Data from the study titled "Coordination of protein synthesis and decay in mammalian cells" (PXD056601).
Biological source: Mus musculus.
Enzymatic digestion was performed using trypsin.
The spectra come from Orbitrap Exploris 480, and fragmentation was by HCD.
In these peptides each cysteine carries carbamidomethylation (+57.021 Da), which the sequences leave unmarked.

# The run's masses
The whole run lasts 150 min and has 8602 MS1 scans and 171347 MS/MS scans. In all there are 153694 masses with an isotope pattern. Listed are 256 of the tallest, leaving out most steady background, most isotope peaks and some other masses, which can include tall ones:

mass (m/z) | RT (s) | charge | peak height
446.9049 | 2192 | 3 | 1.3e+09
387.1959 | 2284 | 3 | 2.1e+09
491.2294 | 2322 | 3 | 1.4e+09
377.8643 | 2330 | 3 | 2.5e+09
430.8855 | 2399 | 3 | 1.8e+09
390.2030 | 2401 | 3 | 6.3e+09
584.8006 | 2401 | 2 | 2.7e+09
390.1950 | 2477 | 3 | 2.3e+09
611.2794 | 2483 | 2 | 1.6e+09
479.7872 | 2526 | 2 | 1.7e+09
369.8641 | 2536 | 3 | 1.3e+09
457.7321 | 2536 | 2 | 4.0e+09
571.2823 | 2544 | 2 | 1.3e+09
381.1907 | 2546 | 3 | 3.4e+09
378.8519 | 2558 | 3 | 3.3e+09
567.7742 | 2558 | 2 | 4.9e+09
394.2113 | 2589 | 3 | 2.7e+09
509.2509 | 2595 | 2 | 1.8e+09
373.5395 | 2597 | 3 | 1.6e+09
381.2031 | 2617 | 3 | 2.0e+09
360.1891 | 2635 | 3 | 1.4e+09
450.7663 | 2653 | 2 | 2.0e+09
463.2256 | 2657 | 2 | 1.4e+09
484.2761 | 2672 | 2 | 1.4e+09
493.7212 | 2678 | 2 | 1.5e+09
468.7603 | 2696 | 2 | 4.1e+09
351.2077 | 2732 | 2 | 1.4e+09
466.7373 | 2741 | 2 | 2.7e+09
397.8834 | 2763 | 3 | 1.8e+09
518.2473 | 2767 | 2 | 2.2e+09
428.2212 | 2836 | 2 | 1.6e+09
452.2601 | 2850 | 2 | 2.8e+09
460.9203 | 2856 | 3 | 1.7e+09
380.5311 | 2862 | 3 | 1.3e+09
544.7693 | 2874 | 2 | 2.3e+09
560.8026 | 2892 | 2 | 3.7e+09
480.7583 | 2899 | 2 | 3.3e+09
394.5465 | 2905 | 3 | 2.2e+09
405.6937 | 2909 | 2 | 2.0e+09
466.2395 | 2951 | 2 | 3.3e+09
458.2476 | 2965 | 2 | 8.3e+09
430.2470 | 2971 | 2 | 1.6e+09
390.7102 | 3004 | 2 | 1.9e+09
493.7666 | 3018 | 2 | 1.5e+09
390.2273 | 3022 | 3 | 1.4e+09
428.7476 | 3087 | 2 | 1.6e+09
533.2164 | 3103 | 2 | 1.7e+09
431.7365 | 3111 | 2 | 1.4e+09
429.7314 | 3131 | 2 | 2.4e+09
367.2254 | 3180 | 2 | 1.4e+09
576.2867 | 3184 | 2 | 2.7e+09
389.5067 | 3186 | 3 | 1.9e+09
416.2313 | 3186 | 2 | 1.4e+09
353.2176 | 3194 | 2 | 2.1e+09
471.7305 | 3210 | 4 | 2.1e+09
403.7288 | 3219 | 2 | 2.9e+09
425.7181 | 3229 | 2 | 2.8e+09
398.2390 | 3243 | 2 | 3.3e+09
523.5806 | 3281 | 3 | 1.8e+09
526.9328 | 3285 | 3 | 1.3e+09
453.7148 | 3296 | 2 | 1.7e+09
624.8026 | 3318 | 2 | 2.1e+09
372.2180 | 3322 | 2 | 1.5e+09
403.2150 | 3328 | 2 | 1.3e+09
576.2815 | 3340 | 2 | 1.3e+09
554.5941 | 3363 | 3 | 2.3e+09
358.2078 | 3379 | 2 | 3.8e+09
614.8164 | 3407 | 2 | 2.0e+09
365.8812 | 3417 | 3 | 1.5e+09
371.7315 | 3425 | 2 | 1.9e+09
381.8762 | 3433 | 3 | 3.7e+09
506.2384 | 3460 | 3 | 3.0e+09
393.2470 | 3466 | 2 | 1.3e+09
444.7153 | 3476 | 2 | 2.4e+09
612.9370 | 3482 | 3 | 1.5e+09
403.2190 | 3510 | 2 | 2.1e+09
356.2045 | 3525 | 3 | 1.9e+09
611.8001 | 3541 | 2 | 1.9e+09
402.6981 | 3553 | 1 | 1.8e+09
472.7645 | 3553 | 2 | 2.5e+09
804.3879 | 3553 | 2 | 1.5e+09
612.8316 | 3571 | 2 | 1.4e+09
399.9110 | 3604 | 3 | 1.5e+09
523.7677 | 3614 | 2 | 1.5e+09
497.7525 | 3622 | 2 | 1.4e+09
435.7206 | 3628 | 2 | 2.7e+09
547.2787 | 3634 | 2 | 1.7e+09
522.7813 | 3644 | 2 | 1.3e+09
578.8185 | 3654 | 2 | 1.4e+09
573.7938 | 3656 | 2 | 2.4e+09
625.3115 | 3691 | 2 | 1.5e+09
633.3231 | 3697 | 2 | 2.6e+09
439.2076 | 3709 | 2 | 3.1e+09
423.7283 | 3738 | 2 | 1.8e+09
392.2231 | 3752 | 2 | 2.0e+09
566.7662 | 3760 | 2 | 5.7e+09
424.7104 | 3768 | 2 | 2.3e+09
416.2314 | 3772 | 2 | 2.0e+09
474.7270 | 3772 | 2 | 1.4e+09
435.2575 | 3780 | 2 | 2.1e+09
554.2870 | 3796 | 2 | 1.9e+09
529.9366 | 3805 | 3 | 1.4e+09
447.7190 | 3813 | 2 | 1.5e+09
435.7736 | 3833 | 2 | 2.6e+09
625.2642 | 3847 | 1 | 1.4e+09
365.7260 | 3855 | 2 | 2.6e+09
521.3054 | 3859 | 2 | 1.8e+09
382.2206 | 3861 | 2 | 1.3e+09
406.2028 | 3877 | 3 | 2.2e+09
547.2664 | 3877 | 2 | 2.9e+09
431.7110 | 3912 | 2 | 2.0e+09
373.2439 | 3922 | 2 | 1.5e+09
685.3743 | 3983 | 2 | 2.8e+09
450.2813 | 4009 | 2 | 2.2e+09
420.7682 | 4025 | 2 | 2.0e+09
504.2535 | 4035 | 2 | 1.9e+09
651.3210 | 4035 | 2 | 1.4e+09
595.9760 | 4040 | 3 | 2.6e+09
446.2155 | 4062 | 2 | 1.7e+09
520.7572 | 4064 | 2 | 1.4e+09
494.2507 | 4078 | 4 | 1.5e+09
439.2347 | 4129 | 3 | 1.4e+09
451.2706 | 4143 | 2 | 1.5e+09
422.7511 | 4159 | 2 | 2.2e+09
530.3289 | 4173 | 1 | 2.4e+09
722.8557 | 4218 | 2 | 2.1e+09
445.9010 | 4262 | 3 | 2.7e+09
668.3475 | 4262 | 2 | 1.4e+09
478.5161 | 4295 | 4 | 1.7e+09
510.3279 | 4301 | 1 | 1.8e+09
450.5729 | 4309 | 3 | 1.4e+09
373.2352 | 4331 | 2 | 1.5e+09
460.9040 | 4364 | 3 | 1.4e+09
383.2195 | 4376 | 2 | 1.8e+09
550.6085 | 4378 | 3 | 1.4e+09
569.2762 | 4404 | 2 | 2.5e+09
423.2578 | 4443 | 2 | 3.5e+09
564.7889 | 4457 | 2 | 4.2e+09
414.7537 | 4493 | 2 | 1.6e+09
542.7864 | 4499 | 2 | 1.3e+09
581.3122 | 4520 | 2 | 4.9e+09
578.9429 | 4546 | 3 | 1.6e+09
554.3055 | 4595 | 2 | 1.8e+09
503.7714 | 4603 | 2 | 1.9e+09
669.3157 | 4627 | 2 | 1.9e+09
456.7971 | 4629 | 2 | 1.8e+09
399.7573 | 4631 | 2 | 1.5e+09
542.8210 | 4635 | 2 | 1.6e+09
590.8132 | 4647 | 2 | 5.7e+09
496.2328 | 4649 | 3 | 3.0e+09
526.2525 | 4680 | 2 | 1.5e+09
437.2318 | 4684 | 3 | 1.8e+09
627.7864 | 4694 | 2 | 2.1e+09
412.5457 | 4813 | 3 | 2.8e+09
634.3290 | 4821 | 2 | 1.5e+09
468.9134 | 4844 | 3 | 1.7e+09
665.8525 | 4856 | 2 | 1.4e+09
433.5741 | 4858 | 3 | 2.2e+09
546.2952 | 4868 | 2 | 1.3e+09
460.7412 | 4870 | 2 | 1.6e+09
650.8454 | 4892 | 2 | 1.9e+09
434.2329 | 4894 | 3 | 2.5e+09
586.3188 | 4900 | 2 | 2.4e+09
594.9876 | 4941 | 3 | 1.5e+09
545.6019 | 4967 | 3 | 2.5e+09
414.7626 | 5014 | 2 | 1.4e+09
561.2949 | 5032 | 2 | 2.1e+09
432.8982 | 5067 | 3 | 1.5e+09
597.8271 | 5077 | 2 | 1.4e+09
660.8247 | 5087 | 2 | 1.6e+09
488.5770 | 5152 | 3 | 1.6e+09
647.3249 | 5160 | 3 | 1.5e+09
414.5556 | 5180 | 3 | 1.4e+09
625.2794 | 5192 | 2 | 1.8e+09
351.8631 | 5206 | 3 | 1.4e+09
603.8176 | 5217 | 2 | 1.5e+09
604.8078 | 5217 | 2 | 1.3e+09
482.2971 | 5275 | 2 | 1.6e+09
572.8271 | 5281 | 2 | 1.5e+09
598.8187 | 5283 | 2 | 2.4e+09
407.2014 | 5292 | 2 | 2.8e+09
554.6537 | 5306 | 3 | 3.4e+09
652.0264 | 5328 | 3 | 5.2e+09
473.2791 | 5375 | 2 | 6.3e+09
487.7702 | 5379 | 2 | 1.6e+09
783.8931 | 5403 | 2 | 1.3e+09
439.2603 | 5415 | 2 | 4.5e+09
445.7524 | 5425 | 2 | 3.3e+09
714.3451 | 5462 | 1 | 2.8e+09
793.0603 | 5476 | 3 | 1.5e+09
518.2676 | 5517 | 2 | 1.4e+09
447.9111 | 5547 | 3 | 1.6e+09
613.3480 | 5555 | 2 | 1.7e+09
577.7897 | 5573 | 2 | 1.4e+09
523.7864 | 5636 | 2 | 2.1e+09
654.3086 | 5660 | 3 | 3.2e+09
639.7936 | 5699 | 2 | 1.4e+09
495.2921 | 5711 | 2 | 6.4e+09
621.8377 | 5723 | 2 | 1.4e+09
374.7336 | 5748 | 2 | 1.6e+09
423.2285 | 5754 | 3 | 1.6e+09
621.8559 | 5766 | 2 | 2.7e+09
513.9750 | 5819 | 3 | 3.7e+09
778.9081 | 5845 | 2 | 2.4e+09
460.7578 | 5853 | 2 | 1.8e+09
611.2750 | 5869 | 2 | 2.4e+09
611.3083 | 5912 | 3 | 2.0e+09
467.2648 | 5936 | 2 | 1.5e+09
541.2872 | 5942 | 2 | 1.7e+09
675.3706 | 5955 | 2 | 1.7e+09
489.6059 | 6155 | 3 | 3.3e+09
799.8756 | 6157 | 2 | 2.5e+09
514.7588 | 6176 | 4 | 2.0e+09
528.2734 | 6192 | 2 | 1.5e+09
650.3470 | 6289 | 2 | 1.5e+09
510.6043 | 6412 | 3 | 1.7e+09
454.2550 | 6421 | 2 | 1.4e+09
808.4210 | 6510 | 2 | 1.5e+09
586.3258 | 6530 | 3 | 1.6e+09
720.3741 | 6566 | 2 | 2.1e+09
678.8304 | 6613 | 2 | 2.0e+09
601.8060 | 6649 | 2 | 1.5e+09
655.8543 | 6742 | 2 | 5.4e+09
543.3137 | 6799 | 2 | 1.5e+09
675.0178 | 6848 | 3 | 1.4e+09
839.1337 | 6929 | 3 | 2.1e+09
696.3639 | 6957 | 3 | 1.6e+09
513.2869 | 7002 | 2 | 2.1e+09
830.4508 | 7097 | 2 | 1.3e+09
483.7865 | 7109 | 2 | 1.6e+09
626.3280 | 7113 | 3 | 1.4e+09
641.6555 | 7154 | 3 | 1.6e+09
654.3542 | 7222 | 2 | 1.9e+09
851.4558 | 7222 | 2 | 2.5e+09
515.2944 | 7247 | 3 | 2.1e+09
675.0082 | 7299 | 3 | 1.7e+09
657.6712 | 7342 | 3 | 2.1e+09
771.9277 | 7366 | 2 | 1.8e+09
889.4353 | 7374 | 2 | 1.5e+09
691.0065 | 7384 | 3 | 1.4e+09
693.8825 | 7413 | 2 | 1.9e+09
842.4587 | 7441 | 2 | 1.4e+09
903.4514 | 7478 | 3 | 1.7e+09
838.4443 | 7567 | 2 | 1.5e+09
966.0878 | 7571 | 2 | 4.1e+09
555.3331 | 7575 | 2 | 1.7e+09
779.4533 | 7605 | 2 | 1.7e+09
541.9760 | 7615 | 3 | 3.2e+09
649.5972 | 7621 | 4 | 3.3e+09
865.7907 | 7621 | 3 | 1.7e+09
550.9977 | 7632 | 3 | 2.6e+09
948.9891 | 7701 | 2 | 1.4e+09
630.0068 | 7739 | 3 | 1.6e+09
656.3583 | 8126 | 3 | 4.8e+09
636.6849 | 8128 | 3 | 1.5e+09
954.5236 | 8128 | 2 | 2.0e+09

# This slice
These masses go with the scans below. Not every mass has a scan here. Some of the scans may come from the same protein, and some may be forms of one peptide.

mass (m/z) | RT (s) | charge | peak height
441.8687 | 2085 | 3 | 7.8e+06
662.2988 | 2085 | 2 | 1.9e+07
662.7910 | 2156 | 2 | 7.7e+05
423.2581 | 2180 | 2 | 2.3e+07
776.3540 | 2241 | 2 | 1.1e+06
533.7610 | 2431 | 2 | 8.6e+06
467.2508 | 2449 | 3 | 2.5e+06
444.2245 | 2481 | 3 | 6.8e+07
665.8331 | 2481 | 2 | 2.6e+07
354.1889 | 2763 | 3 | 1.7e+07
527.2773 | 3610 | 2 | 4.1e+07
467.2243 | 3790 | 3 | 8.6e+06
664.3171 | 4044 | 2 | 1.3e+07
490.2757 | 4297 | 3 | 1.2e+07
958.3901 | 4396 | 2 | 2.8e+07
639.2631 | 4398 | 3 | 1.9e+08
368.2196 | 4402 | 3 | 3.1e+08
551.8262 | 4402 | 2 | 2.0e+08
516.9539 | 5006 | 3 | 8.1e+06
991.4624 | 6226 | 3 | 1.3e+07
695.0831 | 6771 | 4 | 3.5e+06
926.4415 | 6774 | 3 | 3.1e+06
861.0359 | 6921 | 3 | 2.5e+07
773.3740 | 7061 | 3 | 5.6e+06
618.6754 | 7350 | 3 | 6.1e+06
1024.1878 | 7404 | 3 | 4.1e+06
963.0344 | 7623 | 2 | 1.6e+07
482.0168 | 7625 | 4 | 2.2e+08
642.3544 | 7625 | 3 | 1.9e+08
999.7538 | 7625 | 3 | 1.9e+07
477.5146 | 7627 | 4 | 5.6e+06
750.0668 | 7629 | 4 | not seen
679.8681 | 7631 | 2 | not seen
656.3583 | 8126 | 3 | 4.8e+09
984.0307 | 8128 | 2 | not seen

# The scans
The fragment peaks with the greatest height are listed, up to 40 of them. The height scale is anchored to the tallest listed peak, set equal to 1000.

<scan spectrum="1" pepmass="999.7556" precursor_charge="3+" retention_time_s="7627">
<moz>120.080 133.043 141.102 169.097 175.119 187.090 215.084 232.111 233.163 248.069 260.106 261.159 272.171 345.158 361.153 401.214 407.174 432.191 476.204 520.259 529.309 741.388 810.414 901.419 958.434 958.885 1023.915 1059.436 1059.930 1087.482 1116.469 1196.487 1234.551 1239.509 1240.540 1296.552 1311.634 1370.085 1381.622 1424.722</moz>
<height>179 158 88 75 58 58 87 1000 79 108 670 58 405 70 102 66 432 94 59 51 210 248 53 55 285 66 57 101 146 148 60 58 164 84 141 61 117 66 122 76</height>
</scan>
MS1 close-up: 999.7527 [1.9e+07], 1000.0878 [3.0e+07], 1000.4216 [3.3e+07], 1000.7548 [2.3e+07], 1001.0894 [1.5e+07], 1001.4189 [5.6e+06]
Putative peptide: CVFLSCIAMMCNEFFEGCPDKEPR (secure)
Peak annotations: 120.080 imm F, 133.043 a_1, 175.119 y_1, 232.111 a_2, 233.163 internal FL-CO, 248.069 internal SC, 260.106 b_2, 261.159 internal FL, 272.171 y_2, 345.158 internal CIA, 361.153 internal LSC, 401.214 y_3, 407.174 b_3, 432.191 internal SCIA, 520.259 b_4, 529.309 y_4, 741.388 y_6, 901.419 y_7, 958.434 y_8, 1023.915 y_16++, 1059.436 y_17++, 1059.930 y_17++ M+1, 1087.482 y_9, 1234.551 y_10, 1239.509 y_20++, 1381.622 y_11

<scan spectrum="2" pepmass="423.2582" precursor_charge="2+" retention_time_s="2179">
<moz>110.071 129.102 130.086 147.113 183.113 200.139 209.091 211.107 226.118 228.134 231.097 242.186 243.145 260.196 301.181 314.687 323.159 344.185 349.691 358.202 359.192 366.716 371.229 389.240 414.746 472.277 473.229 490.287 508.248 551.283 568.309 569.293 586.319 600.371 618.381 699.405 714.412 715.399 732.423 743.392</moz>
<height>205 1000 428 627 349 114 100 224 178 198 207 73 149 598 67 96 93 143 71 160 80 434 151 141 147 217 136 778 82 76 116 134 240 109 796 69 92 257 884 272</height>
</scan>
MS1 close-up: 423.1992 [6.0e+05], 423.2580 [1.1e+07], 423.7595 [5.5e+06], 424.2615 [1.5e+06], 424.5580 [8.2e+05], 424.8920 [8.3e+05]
Putative peptide: LNKTELK (secure)
Peak annotations: 129.102 y_1-H2O, 130.086 y_1-NH3, 147.113 y_1, 200.139 a_2, 211.107 b_2-NH3, 228.134 b_2, 231.097 internal TE, 242.186 y_2-H2O, 243.145 internal NK, 260.196 y_2, 301.181 y_5-NH3++, 358.202 y_6-NH3++, 359.192 internal KTE, 366.716 y_6++, 371.229 y_3-H2O, 389.240 y_3, 414.746 precursor-NH3++, 472.277 y_4-H2O, 490.287 y_4, 568.309 b_5-H2O, 569.293 b_5-NH3, 586.319 b_5, 600.371 y_5-H2O, 618.381 y_5, 699.405 b_6, 714.412 y_6-H2O, 715.399 y_6-NH3, 732.423 y_6

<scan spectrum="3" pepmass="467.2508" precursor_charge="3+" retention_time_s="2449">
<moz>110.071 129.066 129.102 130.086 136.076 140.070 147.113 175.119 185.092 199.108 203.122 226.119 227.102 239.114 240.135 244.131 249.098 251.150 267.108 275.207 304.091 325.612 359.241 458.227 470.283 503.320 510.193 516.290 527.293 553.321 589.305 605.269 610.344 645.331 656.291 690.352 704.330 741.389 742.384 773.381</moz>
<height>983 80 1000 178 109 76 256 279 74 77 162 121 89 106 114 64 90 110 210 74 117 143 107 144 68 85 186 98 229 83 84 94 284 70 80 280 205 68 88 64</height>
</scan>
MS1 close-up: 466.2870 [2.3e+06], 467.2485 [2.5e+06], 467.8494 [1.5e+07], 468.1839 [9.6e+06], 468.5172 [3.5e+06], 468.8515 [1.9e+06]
Putative peptide: KEEAPENVVEKK (probable)
Peak annotations: 129.102 y_1-H2O, 130.086 y_1-NH3, 147.113 y_1, 185.092 b_3-H2O++, 240.135 b_2-H2O, 275.207 y_2, 458.227 b_4, 503.320 y_4
Another precursor seems to contribute: HEAGDM(ox)MGGHAIR, charge 3, m/z 466.54; its peaks: 175.119 y_1, 267.108 b_2, 359.241 y_3, 510.193 b_5, 553.321 y_5, 610.344 y_6

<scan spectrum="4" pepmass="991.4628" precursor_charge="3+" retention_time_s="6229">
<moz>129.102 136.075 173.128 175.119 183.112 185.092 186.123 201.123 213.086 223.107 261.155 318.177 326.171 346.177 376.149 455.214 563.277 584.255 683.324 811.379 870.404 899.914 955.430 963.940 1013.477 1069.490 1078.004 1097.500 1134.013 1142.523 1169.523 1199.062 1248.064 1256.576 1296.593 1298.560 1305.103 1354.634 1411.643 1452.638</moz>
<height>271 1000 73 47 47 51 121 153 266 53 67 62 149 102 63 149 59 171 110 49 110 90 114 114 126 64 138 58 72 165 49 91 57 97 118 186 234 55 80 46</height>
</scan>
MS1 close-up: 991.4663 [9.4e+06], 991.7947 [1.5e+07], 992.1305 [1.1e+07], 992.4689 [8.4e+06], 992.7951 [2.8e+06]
Putative peptide: ISYPDLEEVQTLDDTERGSGGFGSTGKN (probable)
Peak annotations: 136.075 imm Y, 173.128 a_2, 183.112 b_2-H2O, 185.092 internal PD-CO, 186.123 internal GK, 201.123 b_2, 213.086 internal PD, 261.155 y_2, 318.177 y_3, 326.171 internal PDL, 346.177 b_3-H2O, 376.149 internal YPD, 455.214 internal PDLE, 563.277 y_6, 584.255 internal PDLEE, 683.324 internal PDLEEV, 870.404 y_25+++, 899.914 y_18++, 955.430 y_19-NH3++, 963.940 y_19++, 1013.477 y_20++, 1069.490 y_21-NH3++, 1078.004 y_21++, 1134.013 y_22-NH3++, 1142.523 y_22++, 1199.062 y_23++, 1248.064 y_24-NH3++, 1256.576 y_24++, 1296.593 y_25-NH3++, 1305.103 y_25++, 1354.634 y_14, 1452.638 y_15-NH3

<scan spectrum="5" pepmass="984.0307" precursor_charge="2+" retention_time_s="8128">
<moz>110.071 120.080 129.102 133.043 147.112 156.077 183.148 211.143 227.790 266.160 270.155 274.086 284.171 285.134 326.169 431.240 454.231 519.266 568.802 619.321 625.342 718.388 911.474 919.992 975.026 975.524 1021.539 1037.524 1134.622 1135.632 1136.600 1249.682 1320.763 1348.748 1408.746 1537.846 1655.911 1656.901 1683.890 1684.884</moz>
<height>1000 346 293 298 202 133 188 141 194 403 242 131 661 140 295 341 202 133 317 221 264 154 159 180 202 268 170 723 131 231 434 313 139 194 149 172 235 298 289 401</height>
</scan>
Putative peptide: (ac)-ARPLEEALDVIVSTFHK (secure)
Peak annotations: 110.071 imm H, 120.080 imm F, 129.102 y_1-H2O, 147.112 y_1, 183.148 internal PL-CO, 211.143 internal PL, 266.160 y_2-H2O, 270.155 b_2, 284.171 y_2, 285.134 internal FH, 431.240 y_3, 519.266 b_9++, 568.802 b_10++, 619.321 y_5, 625.342 b_11++, 718.388 y_6, 975.026 precursor-H2O++, 975.524 precursor-NH3++, 1037.524 b_9, 1136.600 b_10, 1249.682 b_11, 1348.748 b_12, 1683.890 b_15, 1684.884 b_15 M+1

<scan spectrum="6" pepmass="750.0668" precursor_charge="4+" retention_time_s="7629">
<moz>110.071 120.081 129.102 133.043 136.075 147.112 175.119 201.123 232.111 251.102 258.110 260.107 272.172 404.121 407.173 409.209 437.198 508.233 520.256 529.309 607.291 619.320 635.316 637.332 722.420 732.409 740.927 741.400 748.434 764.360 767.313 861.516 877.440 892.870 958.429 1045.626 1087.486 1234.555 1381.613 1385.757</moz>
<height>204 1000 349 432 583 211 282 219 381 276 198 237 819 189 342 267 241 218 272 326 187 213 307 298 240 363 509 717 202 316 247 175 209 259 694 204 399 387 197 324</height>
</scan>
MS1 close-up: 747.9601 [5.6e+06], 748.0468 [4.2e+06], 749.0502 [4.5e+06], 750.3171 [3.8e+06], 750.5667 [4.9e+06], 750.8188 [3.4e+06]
The same neutral mass as scan 1, at another charge and at about the same time. Shared peaks include scan 1's y_1, y_2, y_4, y_6, y_8, y_9, y_10 and y_11.
Putative peptide: CVFLSCIAMMCNEFFEGCPDKEPR (secure)
Peak annotations: 120.081 imm F, 133.043 a_1, 175.119 y_1, 201.123 internal LS, 232.111 a_2, 260.107 b_2, 272.172 y_2, 404.121 internal CNE, 407.173 b_3, 520.256 b_4, 529.309 y_4, 607.291 b_5, 741.400 y_6, 767.313 b_6, 892.870 y_14++, 958.429 y_8, 1087.486 y_9, 1234.555 y_10, 1381.613 y_11

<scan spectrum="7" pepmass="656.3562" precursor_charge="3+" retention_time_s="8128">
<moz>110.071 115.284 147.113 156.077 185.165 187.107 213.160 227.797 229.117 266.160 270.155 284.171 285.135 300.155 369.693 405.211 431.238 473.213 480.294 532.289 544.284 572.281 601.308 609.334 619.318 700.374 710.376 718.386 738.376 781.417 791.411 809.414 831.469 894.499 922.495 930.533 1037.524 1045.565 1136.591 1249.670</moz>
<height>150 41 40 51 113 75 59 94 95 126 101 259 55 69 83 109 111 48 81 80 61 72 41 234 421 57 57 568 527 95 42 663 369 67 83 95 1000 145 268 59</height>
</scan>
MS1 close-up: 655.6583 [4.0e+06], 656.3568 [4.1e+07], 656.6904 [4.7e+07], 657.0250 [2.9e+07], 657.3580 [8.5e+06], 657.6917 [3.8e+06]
Same neutral mass as scan 5, in a different charge state and at about the same time. The peaks in common include that scan's b_9, b_10, b_11, y_1, y_2, y_3, y_5 and y_6.
Putative peptide: (ac)-ARPLEEALDVIVSTFHK (secure)
Peak annotations: 110.071 imm H, 147.113 y_1, 185.165 internal VI-CO, 187.107 internal VS, 213.160 internal VI, 229.117 internal LD, 266.160 y_2-H2O, 270.155 b_2, 284.171 y_2, 285.135 internal FH, 300.155 internal ALD, 369.693 b_6++, 405.211 b_7++, 431.238 y_3, 473.213 internal STFH, 480.294 b_4, 532.289 y_4, 601.308 y_5-H2O, 609.334 b_5, 619.318 y_5, 700.374 y_6-H2O, 718.386 y_6, 738.376 b_6, 781.417 a_7, 809.414 b_7, 831.469 y_7, 894.499 a_8, 922.495 b_8, 930.533 y_8, 1037.524 b_9, 1045.565 y_9, 1136.591 b_10, 1249.670 b_11

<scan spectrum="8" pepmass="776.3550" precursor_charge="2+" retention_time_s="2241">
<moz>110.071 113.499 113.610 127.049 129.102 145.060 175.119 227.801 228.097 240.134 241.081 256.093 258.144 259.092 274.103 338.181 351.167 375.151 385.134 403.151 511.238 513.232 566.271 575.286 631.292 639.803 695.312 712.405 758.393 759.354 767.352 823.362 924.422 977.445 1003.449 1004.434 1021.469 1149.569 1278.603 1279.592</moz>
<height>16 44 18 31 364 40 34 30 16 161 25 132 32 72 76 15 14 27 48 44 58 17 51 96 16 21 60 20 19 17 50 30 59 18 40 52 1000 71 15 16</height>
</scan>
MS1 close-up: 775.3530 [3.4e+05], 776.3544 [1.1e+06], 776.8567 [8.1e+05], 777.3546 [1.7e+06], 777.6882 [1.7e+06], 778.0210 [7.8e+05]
Putative peptide: GSEEKPTQENNYR (secure)
Peak annotations: 127.049 b_2-H2O, 145.060 b_2, 175.119 y_1, 240.134 internal EK-H2O, 241.081 internal EE-H2O, 256.093 b_3-H2O, 258.144 internal EK, 259.092 internal EE, 274.103 b_3, 338.181 y_2, 375.151 a_4, 385.134 b_4-H2O, 403.151 b_4, 511.238 y_8++, 513.232 b_5-H2O, 566.271 y_4, 575.286 y_9++, 631.292 y_10-NH3++, 639.803 y_10++, 695.312 y_5, 767.352 precursor-H2O++, 823.362 y_6, 924.422 y_7, 1003.449 y_8-H2O, 1004.434 y_8-NH3, 1021.469 y_8, 1149.569 y_9, 1278.603 y_10

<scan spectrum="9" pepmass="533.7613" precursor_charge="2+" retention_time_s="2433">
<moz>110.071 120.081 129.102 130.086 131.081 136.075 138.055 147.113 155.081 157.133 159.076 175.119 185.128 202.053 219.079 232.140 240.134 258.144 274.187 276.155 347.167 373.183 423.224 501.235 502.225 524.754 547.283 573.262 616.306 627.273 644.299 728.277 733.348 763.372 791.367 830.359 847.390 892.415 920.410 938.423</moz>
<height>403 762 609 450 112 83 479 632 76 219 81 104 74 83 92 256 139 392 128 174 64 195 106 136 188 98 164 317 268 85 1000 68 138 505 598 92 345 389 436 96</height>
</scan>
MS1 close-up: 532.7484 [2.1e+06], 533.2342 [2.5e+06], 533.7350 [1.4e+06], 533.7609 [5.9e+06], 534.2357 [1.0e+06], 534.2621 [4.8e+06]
Putative peptide: RTDEAAFQ(deam)K (secure)
Peak annotations: 120.081 imm F, 129.102 y_1-H2O, 130.086 y_1-NH3, 147.113 y_1, 258.144 y_2-H2O, 276.155 y_2, 373.183 b_3, 423.224 y_3, 502.225 b_4, 524.754 precursor-H2O++, 573.262 b_5, 616.306 a_6, 627.273 b_6-NH3, 644.299 b_6, 763.372 a_7, 791.367 b_7, 892.415 a_8, 920.410 b_8

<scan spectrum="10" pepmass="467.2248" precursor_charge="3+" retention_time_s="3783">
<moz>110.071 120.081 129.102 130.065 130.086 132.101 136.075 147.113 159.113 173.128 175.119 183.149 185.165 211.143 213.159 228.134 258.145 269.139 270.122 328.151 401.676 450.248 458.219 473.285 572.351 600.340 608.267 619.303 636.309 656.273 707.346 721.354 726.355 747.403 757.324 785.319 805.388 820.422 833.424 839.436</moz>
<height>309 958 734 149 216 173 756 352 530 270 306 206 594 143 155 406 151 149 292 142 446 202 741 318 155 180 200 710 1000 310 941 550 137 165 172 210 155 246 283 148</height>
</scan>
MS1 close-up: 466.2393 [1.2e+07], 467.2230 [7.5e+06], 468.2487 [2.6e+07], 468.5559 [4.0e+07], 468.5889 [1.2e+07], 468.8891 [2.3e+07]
Putative peptide: SVDCVIEVHDAR (favoured)
Peak annotations: 110.071 imm H, 159.113 a_2, 175.119 y_1, 726.355 y_6, 839.436 y_7

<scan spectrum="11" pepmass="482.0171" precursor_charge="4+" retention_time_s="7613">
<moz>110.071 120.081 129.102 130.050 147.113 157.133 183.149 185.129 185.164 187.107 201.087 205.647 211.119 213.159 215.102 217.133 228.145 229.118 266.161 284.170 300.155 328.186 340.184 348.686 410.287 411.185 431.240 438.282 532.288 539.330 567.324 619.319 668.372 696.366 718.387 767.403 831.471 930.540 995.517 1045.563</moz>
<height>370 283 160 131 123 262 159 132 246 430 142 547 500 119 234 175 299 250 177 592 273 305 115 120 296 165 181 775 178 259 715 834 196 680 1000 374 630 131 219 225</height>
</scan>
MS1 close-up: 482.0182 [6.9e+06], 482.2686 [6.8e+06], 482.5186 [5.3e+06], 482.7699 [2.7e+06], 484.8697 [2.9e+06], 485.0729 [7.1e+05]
Relative to scan 7, the neutral mass is about 42.01 Da lighter. The peaks in common include scan 7's y_2, y_3, y_4, y_5, y_6, y_7, y_8 and y_9. Moved by the same mass, divided by the ion's charge: that scan's b_2 to 228.145, b_4 to 438.282, b_5 to 567.324, b_6 to 696.366, b_6++ to 348.686.
Putative peptide: ARPLEEALDVIVSTFHK (secure)
Peak annotations: 110.071 imm H, 120.081 imm F, 129.102 y_1-H2O, 147.113 y_1, 157.133 internal AL-CO, 185.129 internal AL, 185.164 internal VI-CO, 187.107 internal VS, 201.087 internal EA, 211.119 b_2-NH3, 213.159 internal VI, 215.102 internal DV, 228.145 b_2, 229.118 internal LD, 266.161 y_2-H2O, 284.170 y_2, 300.155 internal ALD, 328.186 internal LDV, 340.184 internal PLE, 348.686 b_6++, 410.287 a_4, 431.240 y_3, 438.282 b_4, 532.288 y_4, 539.330 a_5, 567.324 b_5, 619.319 y_5, 668.372 a_6, 696.366 b_6, 718.387 y_6, 767.403 b_7, 831.471 y_7, 930.540 y_8, 995.517 b_9, 1045.563 y_9

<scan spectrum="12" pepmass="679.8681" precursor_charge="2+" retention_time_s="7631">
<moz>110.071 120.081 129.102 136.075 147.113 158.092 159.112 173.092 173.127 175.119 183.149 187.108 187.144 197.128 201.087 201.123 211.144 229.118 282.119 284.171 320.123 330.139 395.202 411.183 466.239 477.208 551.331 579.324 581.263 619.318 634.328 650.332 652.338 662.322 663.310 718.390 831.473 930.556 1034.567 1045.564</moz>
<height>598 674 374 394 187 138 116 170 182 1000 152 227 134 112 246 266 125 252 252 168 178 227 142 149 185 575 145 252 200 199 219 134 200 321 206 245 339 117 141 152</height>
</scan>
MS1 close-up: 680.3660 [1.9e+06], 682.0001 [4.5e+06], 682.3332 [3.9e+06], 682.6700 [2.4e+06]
Against scan 11, this peptide measures about 566.32 Da lighter. Recurring here: that scan's y_1, y_2, y_5, y_6, y_7, y_8 and y_9. Shifted by that mass: scan 11's b_7 to 201.087 (b_2 here).
Putative peptide: EALDVIVSTFHK (secure)
Peak annotations: 110.071 imm H, 120.081 imm F, 129.102 y_1-H2O, 147.113 y_1, 173.092 a_2, 201.087 b_2, 284.171 y_2, 411.183 b_4-H2O, 619.318 y_5, 718.390 y_6, 831.473 y_7, 930.556 y_8, 1045.564 y_9

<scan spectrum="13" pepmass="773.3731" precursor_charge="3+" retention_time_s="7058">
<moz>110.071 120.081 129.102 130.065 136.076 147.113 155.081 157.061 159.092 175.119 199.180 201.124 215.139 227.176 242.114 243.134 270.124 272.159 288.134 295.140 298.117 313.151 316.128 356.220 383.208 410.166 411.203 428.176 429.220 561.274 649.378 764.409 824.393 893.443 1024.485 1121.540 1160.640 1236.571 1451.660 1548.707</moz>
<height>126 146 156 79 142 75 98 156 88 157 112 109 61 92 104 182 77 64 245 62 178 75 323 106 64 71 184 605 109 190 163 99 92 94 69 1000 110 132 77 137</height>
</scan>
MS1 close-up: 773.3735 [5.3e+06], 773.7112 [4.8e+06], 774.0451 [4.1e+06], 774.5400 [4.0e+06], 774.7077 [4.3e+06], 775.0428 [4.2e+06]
Putative peptide: EWLIEVPGSADPMEDQFAKR (secure)
Peak annotations: 120.081 imm F, 155.081 internal PG, 159.092 imm W, 175.119 y_1, 199.180 internal LI-CO, 215.139 internal IE-CO, 227.176 internal LI, 242.114 internal PGS, 243.134 internal IE, 288.134 a_2, 298.117 b_2-H2O, 313.151 internal PGSA, 316.128 b_2, 356.220 internal LIE, 411.203 b_3-H2O, 428.176 internal PGSAD, 561.274 y_9++, 649.378 y_5, 764.409 y_6, 824.393 y_15++, 893.443 y_7, 1024.485 y_8, 1121.540 y_9, 1236.571 y_10, 1451.660 y_13, 1548.707 y_14

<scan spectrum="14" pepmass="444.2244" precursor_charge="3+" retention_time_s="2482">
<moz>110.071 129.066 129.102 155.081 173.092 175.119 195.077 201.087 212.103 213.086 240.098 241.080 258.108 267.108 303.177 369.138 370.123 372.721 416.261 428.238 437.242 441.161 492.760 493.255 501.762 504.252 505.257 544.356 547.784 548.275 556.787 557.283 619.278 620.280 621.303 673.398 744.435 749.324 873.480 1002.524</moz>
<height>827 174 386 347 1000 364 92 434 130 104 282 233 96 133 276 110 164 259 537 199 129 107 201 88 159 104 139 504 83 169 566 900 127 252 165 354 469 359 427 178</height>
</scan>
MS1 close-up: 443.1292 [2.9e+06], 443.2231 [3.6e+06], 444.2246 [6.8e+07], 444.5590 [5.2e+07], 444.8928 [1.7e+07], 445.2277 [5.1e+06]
Putative peptide: AEQEEAEKLQR (secure)
Peak annotations: 173.092 a_2, 175.119 y_1, 201.087 b_2, 240.098 internal EQ-H2O, 258.108 internal EQ, 303.177 y_2, 372.721 y_6++, 416.261 y_3, 428.238 y_7-H2O++, 437.242 y_7++, 441.161 b_4-NH3, 492.760 y_8-H2O++, 493.255 y_8-NH3++, 501.762 y_8++, 544.356 y_4, 556.787 y_9-H2O++, 557.283 y_9-NH3++, 621.303 y_10-H2O++, 673.398 y_5, 744.435 y_6, 873.480 y_7, 1002.524 y_8

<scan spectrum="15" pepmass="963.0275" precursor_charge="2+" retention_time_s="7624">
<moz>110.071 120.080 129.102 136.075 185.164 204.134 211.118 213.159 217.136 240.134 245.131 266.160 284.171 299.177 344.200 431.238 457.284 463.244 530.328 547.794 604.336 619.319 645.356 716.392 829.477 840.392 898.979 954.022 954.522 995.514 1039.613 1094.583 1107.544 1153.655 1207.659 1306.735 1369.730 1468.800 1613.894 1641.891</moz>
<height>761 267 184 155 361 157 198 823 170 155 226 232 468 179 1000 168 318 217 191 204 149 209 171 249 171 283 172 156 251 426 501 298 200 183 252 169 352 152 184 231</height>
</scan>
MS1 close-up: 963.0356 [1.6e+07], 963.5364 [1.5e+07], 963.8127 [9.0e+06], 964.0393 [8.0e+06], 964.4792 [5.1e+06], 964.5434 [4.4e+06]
The same neutral mass as scan 11, at another charge and at about the same time. Recurring here: scan 11's b_9, y_2, y_3 and y_5.
Putative peptide: ARPLEEALDVIVSTFHK (probable)
Peak annotations: 110.071 imm H, 120.080 imm F, 129.102 y_1-H2O, 211.118 b_2-NH3, 266.160 y_2-H2O, 284.171 y_2, 431.238 y_3, 547.794 b_10++, 604.336 b_11++, 619.319 y_5, 645.356 b_12-NH3++, 954.022 precursor-H2O++, 954.522 precursor-H2O++ M+1, 995.514 b_9, 1094.583 b_10, 1207.659 b_11, 1306.735 b_12, 1613.894 a_15, 1641.891 b_15

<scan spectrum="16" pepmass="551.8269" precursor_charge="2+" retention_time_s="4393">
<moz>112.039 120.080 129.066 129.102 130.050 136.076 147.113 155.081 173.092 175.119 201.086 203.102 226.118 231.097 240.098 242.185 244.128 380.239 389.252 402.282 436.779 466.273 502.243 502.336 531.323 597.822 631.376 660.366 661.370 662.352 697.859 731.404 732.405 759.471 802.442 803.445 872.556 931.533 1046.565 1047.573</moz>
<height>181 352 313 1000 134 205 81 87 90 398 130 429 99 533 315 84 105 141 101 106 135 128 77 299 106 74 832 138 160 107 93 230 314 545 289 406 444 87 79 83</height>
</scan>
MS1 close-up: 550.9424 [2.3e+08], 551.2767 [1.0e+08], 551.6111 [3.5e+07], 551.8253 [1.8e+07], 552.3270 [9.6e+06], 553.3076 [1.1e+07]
Putative peptide: TELKELLTR (secure)
Peak annotations: 175.119 y_1, 203.102 a_2, 231.097 b_2, 242.185 internal LK, 380.239 y_6++, 389.252 y_3, 436.779 y_7++, 502.336 y_4, 631.376 y_5, 759.471 y_6, 872.556 y_7

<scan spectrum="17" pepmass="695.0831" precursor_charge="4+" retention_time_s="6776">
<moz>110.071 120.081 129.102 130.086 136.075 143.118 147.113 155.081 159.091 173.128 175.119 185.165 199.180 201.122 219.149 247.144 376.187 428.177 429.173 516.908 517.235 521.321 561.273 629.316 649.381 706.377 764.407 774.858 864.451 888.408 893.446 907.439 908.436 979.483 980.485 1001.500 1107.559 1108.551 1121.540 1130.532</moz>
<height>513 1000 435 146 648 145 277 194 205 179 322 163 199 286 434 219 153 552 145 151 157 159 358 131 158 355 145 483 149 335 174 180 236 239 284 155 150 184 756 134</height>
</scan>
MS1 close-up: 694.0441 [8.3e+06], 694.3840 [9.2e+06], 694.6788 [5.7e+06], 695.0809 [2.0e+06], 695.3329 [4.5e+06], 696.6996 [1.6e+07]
Relative to scan 13, this peptide measures about 459.21 Da heavier. Shared peaks include scan 13's y_1, y_5, y_6, y_7, y_9 and y_9++.
Putative peptide: DDTKEWLIEVPGSADPMEDQFAKR (probable)
Peak annotations: 120.081 imm F, 155.081 internal PG, 159.091 imm W, 175.119 y_1, 428.177 internal PGSAD, 516.908 y_14+++, 521.321 y_4, 561.273 y_9++, 649.381 y_5, 764.407 y_6, 774.858 y_14++, 888.408 b_7, 893.446 y_7, 1001.500 b_8, 1121.540 y_9, 1130.532 b_9

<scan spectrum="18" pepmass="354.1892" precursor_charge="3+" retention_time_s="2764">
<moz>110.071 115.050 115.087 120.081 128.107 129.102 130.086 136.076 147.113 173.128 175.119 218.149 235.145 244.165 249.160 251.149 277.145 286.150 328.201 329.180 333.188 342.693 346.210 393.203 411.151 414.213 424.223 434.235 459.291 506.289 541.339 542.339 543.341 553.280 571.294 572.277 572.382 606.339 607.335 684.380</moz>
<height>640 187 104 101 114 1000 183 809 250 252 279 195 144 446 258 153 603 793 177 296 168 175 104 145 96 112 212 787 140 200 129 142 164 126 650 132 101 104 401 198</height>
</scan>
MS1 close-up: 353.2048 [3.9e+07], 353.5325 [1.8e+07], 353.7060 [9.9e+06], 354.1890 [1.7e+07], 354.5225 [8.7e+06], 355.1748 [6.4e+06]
Putative peptide: GGVYLHTSAR (secure)
Peak annotations: 110.071 imm H, 115.050 b_2, 136.076 imm Y, 175.119 y_1, 251.149 internal LH, 277.145 y_5-H2O++, 286.150 y_5++, 333.188 y_3, 342.693 y_6++, 414.213 internal YLH, 424.223 y_7++, 434.235 y_4, 553.280 y_5-H2O, 571.294 y_5, 684.380 y_6

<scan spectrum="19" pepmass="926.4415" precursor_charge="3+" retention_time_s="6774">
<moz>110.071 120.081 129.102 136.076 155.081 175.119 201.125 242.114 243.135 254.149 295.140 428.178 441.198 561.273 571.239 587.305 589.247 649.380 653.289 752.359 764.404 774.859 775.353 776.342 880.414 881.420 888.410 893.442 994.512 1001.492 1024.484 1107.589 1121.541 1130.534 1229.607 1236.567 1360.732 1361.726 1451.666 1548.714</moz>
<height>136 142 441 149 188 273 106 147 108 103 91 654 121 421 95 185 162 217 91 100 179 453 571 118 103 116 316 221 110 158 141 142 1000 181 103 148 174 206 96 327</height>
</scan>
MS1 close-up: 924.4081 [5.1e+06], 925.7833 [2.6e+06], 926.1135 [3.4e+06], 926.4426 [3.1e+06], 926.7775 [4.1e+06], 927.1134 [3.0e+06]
Same neutral mass as scan 17, at another charge and at about the same time. Recurring here: scan 17's b_9, y_1, y_5, y_6, y_7, y_9, y_9++ and y_14++.
Putative peptide: DDTKEWLIEVPGSADPMEDQFAKR (secure)
Peak annotations: 120.081 imm F, 155.081 internal PG, 175.119 y_1, 242.114 internal PGS, 243.135 internal IE, 254.149 internal VPG, 428.178 internal PGSAD, 561.273 y_9++, 571.239 b_5-H2O, 589.247 b_5, 649.380 y_5, 764.404 y_6, 774.859 y_14++, 775.353 y_14++ M+1, 888.410 b_7, 893.442 y_7, 1001.492 b_8, 1024.484 y_8, 1121.541 y_9, 1130.534 b_9, 1229.607 b_10, 1236.567 y_10, 1451.666 y_13, 1548.714 y_14

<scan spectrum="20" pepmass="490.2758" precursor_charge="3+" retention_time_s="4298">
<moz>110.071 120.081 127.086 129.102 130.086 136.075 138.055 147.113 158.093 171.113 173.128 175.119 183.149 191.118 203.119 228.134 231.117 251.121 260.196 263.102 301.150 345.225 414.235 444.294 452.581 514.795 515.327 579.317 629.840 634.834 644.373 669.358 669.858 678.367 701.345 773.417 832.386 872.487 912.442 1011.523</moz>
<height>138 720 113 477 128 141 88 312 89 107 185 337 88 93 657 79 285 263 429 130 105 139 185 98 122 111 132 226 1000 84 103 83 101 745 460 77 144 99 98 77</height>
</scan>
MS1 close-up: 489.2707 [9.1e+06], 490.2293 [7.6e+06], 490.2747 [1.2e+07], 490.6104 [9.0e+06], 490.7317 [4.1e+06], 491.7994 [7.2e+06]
Putative peptide: LPTERVEEAVVAR (secure)
Peak annotations: 158.093 y_1-NH3, 175.119 y_1, 183.149 a_2, 345.225 y_3, 444.294 y_4, 452.581 y_12+++, 514.795 y_9++, 515.327 y_5, 579.317 y_10++, 629.840 y_11++, 644.373 y_6, 669.358 y_12-H2O++, 669.858 y_12-NH3++, 678.367 y_12++, 773.417 y_7, 872.487 y_8

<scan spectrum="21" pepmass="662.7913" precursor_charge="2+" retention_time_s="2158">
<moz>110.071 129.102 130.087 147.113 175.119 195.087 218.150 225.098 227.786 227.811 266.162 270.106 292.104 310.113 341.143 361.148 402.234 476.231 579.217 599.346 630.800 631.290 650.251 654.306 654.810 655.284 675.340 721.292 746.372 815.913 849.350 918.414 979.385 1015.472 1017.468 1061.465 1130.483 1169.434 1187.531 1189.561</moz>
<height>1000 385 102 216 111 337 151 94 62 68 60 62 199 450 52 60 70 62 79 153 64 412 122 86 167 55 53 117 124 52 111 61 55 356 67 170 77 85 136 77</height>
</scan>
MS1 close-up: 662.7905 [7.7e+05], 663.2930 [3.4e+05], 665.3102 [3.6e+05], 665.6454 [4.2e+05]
Putative peptide: HGDPGDAAQQ(deam)EAK (probable)
Peak annotations: 110.071 imm H, 129.102 y_1-H2O, 130.087 y_1-NH3, 147.113 y_1, 195.087 b_2, 218.150 y_2, 292.104 b_3-H2O, 310.113 b_3, 341.143 internal PGDA, 361.148 b_8++, 476.231 y_4, 579.217 b_6, 650.251 b_7, 675.340 y_6, 721.292 b_8, 746.372 y_7, 849.350 b_9, 918.414 y_9, 1015.472 y_10, 1130.483 y_11, 1187.531 y_12

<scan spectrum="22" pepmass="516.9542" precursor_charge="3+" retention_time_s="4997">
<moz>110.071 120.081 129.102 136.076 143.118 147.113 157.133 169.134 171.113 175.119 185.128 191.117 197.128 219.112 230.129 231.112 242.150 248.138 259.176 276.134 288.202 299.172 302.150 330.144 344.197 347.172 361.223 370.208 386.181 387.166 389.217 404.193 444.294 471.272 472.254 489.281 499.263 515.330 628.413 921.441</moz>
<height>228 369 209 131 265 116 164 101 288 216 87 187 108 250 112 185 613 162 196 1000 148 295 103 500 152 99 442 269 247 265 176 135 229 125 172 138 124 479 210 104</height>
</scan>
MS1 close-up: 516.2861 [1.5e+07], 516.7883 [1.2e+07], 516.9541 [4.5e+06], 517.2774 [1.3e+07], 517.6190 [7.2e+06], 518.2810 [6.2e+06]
Putative peptide: KHQDPDSLIAGVIR (probable)
Peak annotations: 110.071 imm H, 175.119 y_1, 288.202 y_2, 444.294 y_4, 515.330 y_5, 628.413 y_6, 921.441 b_8

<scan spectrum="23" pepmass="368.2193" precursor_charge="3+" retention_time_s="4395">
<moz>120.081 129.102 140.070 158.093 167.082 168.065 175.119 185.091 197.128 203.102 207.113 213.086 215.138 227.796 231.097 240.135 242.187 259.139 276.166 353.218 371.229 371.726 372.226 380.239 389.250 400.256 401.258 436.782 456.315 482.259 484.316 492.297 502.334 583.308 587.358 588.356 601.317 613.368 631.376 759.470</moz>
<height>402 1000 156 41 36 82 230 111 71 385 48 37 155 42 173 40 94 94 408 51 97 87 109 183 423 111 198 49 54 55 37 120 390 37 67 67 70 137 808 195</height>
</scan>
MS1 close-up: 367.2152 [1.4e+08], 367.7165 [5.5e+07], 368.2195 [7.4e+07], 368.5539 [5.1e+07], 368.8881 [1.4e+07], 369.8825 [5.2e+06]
The same neutral mass as scan 16, at another charge and at about the same time. Recurring here: that scan's b_2, y_1, y_3, y_4, y_5, y_6, y_6++ and y_7++.
Putative peptide: TELKELLTR (secure)
Peak annotations: 158.093 y_1-NH3, 175.119 y_1, 197.128 internal LT-H2O, 203.102 a_2, 213.086 b_2-H2O, 215.138 internal LT, 231.097 b_2, 242.187 internal LK, 259.139 y_2-NH3, 276.166 y_2, 353.218 internal ELK-H2O, 371.229 internal ELK, 371.726 y_6-NH3++, 372.226 y_3-NH3, 380.239 y_6++, 389.250 y_3, 436.782 y_7++, 484.316 internal LKEL, 492.297 y_8-H2O++, 502.334 y_4, 583.308 b_5-H2O, 601.317 b_5, 613.368 y_5-H2O, 631.376 y_5, 759.470 y_6

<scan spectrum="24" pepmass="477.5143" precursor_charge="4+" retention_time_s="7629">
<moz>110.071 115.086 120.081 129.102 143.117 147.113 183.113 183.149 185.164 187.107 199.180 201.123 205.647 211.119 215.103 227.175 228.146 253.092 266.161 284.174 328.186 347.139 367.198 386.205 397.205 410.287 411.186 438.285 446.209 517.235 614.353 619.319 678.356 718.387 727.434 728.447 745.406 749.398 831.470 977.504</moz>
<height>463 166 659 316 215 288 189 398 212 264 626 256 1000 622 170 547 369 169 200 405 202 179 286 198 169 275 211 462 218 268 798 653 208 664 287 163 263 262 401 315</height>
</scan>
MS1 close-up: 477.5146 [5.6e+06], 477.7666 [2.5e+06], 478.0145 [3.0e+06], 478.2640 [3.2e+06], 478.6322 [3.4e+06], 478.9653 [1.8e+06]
Putative peptide: ARPLEE(-h2o)ALDVIVSTFHK (uncertain) or ARPLE(-h2o)EALDVIVSTFHK (uncertain)
The site of the modification is ambiguous.
Peak annotations for the first candidate: 110.071 imm H, 120.081 imm F, 129.102 y_1-H2O, 147.113 y_1, 187.107 internal VS, 211.119 b_2-NH3, 215.103 internal DV, 228.146 b_2, 266.161 y_2-H2O, 284.174 y_2, 328.186 internal LDV, 410.287 a_4, 411.186 internal E(-h2o)ALD, 438.285 b_4, 619.319 y_5, 678.356 b_6, 718.387 y_6, 749.398 b_7, 831.470 y_7, 977.504 b_9

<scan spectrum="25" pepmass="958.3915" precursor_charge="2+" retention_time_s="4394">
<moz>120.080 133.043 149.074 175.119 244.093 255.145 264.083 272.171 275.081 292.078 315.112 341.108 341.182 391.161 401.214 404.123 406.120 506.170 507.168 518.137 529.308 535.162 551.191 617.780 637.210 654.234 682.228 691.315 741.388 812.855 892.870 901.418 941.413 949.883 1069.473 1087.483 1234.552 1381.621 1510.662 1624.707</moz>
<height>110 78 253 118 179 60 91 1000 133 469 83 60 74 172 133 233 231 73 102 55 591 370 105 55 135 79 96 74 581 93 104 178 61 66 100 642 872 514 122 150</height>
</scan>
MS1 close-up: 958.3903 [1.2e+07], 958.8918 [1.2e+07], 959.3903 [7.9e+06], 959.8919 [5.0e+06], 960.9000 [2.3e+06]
Against scan 6, the neutral mass is about 1081.47 Da lighter. Recurring here: that scan's y_1, y_2, y_4, y_6, y_9, y_10, y_11 and y_14++.
Putative peptide: MCNEFFEGCPDKEPR (secure)
Peak annotations: 120.080 imm F, 133.043 imm C(cam), 175.119 y_1, 244.093 internal NE, 255.145 y_2-NH3, 264.083 a_2, 272.171 y_2, 275.081 internal CN, 292.078 b_2, 315.112 internal GCP, 341.182 internal PDK, 391.161 internal NEF, 401.214 y_3, 404.123 internal CNE, 406.120 b_3, 507.168 a_4, 518.137 b_4-NH3, 529.308 y_4, 535.162 b_4, 551.191 internal CNEF, 617.780 y_10++, 654.234 a_5, 682.228 b_5, 691.315 y_11++, 741.388 y_6, 812.855 y_13++, 892.870 y_14++, 901.418 y_7, 941.413 y_8-NH3, 949.883 precursor-NH3++, 1069.473 y_9-H2O, 1087.483 y_9, 1234.552 y_10, 1381.621 y_11, 1510.662 y_12, 1624.707 y_13

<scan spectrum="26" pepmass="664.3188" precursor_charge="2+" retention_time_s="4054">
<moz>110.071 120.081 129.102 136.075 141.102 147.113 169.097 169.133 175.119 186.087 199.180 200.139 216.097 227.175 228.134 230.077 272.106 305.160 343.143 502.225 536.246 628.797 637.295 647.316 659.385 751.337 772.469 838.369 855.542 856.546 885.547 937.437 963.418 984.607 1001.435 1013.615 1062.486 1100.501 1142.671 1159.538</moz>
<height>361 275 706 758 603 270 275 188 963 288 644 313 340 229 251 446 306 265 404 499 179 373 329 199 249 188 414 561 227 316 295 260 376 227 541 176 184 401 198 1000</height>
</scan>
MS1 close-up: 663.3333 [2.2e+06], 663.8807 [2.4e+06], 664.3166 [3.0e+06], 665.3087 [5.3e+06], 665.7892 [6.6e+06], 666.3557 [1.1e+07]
Putative peptide: APPVTEEEWNR (secure)
Peak annotations: 141.102 a_2, 169.097 b_2, 175.119 y_1, 628.797 y_10++, 963.418 y_7, 1062.486 y_8, 1159.538 y_9
Another precursor seems to contribute: TGGLYSCDITSR, charge 2, m/z 665.31; its peaks: 216.097 b_3, 751.337 y_6, 838.369 y_7, 1001.435 y_8

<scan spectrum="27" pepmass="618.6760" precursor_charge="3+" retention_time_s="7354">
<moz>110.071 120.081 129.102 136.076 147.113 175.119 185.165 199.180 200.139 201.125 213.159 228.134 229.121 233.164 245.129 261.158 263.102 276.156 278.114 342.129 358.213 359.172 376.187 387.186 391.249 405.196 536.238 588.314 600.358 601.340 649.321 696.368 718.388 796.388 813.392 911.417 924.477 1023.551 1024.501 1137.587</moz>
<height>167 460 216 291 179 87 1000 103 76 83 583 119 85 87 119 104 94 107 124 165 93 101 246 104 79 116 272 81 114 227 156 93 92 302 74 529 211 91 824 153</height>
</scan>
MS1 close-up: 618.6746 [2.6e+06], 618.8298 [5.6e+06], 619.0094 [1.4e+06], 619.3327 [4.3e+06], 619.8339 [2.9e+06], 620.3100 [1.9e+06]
Against scan 11, the neutral mass is about 71.03 Da lighter. Recurring here: scan 11's y_1 and y_6. Moved by the same mass: scan 11's b_7 to 696.368 (b_6 here), b_9 to 924.477 (b_8 here).
Putative peptide: RPLEEALDVIVSTFHK (favoured)
Peak annotations: 110.071 imm H, 120.081 imm F, 129.102 y_1-H2O, 147.113 y_1, 175.119 b_3-H2O++, 696.368 b_6, 718.388 y_6, 924.477 b_8, 1023.551 b_9

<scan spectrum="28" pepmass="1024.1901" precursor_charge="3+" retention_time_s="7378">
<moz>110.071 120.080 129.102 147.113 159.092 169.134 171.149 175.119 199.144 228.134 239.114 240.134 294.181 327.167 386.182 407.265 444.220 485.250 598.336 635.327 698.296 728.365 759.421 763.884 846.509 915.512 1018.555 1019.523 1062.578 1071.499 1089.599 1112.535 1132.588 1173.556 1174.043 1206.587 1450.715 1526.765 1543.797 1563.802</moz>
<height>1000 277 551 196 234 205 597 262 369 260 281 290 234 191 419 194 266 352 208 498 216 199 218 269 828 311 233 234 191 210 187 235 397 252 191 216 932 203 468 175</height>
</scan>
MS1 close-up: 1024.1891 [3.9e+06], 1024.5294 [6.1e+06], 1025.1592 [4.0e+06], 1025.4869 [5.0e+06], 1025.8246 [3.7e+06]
Putative peptide: VVEKDSDVFLHWAPVEEAGDPTQILFK via the M+1 peak (probable)
Peak annotations: 110.071 imm H, 120.080 imm F, 129.102 y_1-H2O, 147.113 y_1, 159.092 imm W, 171.149 a_2, 199.144 b_2, 294.181 y_2, 327.167 internal PTQ, 407.265 y_3, 635.327 b_11++, 728.365 b_12++, 763.884 b_13++, 846.509 y_7, 1018.555 y_9, 1089.599 y_10, 1112.535 b_20++, 1132.588 b_10, 1526.765 b_13, 1543.797 y_14

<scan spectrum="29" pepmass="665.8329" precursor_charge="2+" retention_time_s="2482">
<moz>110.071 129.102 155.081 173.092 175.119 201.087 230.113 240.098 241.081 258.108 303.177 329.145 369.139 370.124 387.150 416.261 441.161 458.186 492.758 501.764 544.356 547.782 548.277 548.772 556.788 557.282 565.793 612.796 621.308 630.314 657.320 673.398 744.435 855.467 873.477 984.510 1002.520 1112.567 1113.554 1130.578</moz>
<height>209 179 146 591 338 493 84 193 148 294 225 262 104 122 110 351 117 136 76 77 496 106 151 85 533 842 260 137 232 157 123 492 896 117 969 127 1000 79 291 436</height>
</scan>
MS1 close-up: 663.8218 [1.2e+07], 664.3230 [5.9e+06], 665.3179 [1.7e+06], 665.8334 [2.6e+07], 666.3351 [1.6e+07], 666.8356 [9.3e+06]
Same neutral mass as scan 14, at another charge and at about the same time. Recurring here: scan 14's y_2, y_3, y_4, y_5, y_6, y_7, y_8 and y_8++.
Putative peptide: AEQEEAEKLQR (secure)
Peak annotations: 173.092 a_2, 175.119 y_1, 201.087 b_2, 230.113 internal EQ-CO, 240.098 internal EQ-H2O, 258.108 internal EQ, 303.177 y_2, 329.145 b_3, 369.139 internal EQE-H2O, 387.150 internal EQE, 416.261 y_3, 441.161 b_4-NH3, 458.186 b_4, 492.758 y_8-H2O++, 501.764 y_8++, 544.356 y_4, 556.788 y_9-H2O++, 557.282 y_9-NH3++, 565.793 y_9++, 621.308 y_10-H2O++, 630.314 y_10++, 657.320 precursor-NH3++, 673.398 y_5, 744.435 y_6, 855.467 y_7-H2O, 873.477 y_7, 984.510 y_8-H2O, 1002.520 y_8, 1112.567 y_9-H2O, 1113.554 y_9-NH3, 1130.578 y_9

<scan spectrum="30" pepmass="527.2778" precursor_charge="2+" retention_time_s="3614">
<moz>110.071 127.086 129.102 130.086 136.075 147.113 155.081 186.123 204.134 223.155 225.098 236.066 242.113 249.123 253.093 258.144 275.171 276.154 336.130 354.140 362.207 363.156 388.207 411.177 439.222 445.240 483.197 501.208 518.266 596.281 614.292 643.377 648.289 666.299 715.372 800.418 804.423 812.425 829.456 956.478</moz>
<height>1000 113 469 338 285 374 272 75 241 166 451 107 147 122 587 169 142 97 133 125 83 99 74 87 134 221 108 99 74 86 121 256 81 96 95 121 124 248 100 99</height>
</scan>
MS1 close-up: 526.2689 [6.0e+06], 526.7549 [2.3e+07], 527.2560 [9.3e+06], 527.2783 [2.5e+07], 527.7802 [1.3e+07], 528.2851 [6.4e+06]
Putative peptide: HSWPSALAGK (secure)
Peak annotations: 110.071 imm H, 129.102 y_1-H2O, 130.086 y_1-NH3, 147.113 y_1, 186.123 y_2-H2O, 204.134 y_2, 225.098 b_2, 258.144 y_3-NH3, 275.171 y_3, 411.177 b_3, 518.266 precursor-H2O++, 643.377 y_7, 648.289 b_6-H2O, 666.299 b_6, 812.425 y_8-NH3, 829.456 y_8

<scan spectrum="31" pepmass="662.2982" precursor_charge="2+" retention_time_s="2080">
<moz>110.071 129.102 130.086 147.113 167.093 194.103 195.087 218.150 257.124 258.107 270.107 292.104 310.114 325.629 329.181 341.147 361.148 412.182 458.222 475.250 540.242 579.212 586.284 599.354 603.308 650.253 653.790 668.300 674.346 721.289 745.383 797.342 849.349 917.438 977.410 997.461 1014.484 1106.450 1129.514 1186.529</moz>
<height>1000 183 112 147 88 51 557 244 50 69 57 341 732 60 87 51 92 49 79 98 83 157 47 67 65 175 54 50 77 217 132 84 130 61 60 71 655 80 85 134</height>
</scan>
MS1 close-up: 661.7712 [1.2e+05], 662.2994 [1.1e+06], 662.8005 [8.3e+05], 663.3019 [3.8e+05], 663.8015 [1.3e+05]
Against scan 21, the neutral mass is about 0.99 Da lighter. Shared peaks include that scan's b_3, b_6, b_7, b_8, b_8++, b_9, y_1 and y_2. Moved by the same mass: scan 21's y_4 to 475.250, y_6 to 674.346, y_7 to 745.383, y_9 to 917.438, y_10 to 1014.484.
Putative peptide: HGDPGDAAQQEAK (secure)
Peak annotations: 110.071 imm H, 129.102 y_1-H2O, 130.086 y_1-NH3, 147.113 y_1, 167.093 a_2, 195.087 b_2, 218.150 y_2, 257.124 internal QQ, 258.107 internal QE, 270.107 internal GDP, 292.104 b_3-H2O, 310.114 b_3, 325.629 b_7++, 329.181 y_3-H2O, 341.147 internal PGDA, 361.148 b_8++, 412.182 internal PGDAA, 458.222 y_4-NH3, 475.250 y_4, 540.242 internal PGDAAQ, 579.212 b_6, 586.284 y_5-NH3, 603.308 y_5, 650.253 b_7, 653.790 precursor-NH3++, 674.346 y_6, 721.289 b_8, 745.383 y_7, 849.349 b_9, 917.438 y_9, 977.410 b_10, 997.461 y_10-NH3, 1014.484 y_10, 1106.450 b_11, 1129.514 y_11, 1186.529 y_12

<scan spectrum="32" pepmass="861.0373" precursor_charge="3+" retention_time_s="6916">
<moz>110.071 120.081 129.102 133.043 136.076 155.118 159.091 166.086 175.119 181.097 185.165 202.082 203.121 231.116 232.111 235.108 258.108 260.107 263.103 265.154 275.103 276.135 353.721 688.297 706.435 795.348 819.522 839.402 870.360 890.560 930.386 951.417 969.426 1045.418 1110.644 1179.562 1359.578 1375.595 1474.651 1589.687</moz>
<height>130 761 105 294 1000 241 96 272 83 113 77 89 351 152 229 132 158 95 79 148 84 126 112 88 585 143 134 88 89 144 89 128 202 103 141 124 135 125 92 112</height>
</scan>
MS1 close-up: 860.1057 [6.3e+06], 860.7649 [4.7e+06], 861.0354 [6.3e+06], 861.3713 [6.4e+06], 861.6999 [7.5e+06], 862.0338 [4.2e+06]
Putative peptide: VMSNLDSNRDNEVDFQEYCVF (probable)
Peak annotations: 120.081 imm F, 133.043 imm C(cam), 136.076 imm Y, 166.086 y_1, 202.082 internal SN, 203.121 a_2, 231.116 b_2, 232.111 internal CV-CO, 235.108 internal DF-CO, 258.108 internal QE, 260.107 internal CV, 263.103 internal DF, 265.154 y_2, 276.135 internal FQ, 688.297 b_12++, 795.348 b_14++, 1375.595 b_12, 1474.651 b_13, 1589.687 b_14

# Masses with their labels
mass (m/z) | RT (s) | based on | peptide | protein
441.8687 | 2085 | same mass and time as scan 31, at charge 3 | HGDPGDAAQQEAK | Pdcd5
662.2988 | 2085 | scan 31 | HGDPGDAAQQEAK | Pdcd5
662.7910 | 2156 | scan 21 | HGDPGDAAQQ(deam)EAK | Pdcd5
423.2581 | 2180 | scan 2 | LNKTELK | S100a4
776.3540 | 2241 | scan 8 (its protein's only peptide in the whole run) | GSEEKPTQENNYR | Slc20a2 (rests on one peptide)
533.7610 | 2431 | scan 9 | RTDEAAFQ(deam)K | S100a4
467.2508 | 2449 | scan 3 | KEEAPENVVEKK | Tnrc18
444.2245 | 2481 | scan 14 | AEQEEAEKLQR | Rrs1
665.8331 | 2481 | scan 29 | AEQEEAEKLQR | Rrs1
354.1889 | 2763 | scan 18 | GGVYLHTSAR | Tbc1d17
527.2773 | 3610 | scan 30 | HSWPSALAGK | Rrs1
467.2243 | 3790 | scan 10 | SVDCVIEVHDAR (uncertain) | Mtg1, if the peptide is right
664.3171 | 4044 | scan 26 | APPVTEEEWNR | Tbc1d17
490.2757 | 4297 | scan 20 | LPTERVEEAVVAR | Rrs1
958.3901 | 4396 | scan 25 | MCNEFFEGCPDKEPR | S100a4
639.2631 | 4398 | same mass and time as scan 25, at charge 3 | MCNEFFEGCPDKEPR | S100a4
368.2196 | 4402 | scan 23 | TELKELLTR | S100a4
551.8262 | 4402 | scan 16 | TELKELLTR | S100a4
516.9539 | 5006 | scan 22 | KHQDPDSLIAGVIR | Tbc1d17
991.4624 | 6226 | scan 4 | ISYPDLEEVQTLDDTERGSGGFGSTGKN | Dut
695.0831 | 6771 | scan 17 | DDTKEWLIEVPGSADPMEDQFAKR | Rrs1
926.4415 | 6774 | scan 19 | DDTKEWLIEVPGSADPMEDQFAKR | Rrs1
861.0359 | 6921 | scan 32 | VMSNLDSNRDNEVDFQEYCVF | S100a4
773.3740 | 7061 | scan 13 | EWLIEVPGSADPMEDQFAKR | Rrs1
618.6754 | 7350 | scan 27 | RPLEEALDVIVSTFHK (uncertain) | S100a4, if the peptide is right
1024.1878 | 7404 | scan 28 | VVEKDSDVFLHWAPVEEAGDPTQILFK via the M+1 peak | Tbc1d17
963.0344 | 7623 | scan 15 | ARPLEEALDVIVSTFHK | S100a4
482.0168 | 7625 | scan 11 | ARPLEEALDVIVSTFHK | S100a4
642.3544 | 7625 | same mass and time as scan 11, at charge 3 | ARPLEEALDVIVSTFHK | S100a4
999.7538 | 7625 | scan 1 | CVFLSCIAMMCNEFFEGCPDKEPR | S100a4
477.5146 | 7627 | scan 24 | ARPLEE(-h2o)ALDVIVSTFHK (site uncertain) | S100a4
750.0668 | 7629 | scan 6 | CVFLSCIAMMCNEFFEGCPDKEPR | S100a4
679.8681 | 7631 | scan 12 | EALDVIVSTFHK | S100a4
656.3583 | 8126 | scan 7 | (ac)-ARPLEEALDVIVSTFHK | S100a4
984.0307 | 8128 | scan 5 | (ac)-ARPLEEALDVIVSTFHK | S100a4

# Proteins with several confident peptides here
- Scans 1, 2, 5, 6, 7, 9, 11, 12, 15, 16, 23, 24, 25 and 32: 8 peptides of Protein S100-A4 (S100a4, P07091). These scans cover residues 2-18, 29-40 and 49-99 of its 101 residues. Scan 27 may belong here too.
- Scans 13, 14, 17, 19, 20, 29 and 30: 5 peptides of Ribosome biogenesis regulatory protein homolog (Rrs1, Q9CYH6). These scans cover residues 13-23, 79-91, 151-174 and 343-352 of its 365 residues.
- Scans 18, 22, 26 and 28: 4 peptides of TBC1 domain family member 17 (Tbc1d17, Q8BYH7). These scans cover residues 13-63 and 278-288 of its 645 residues.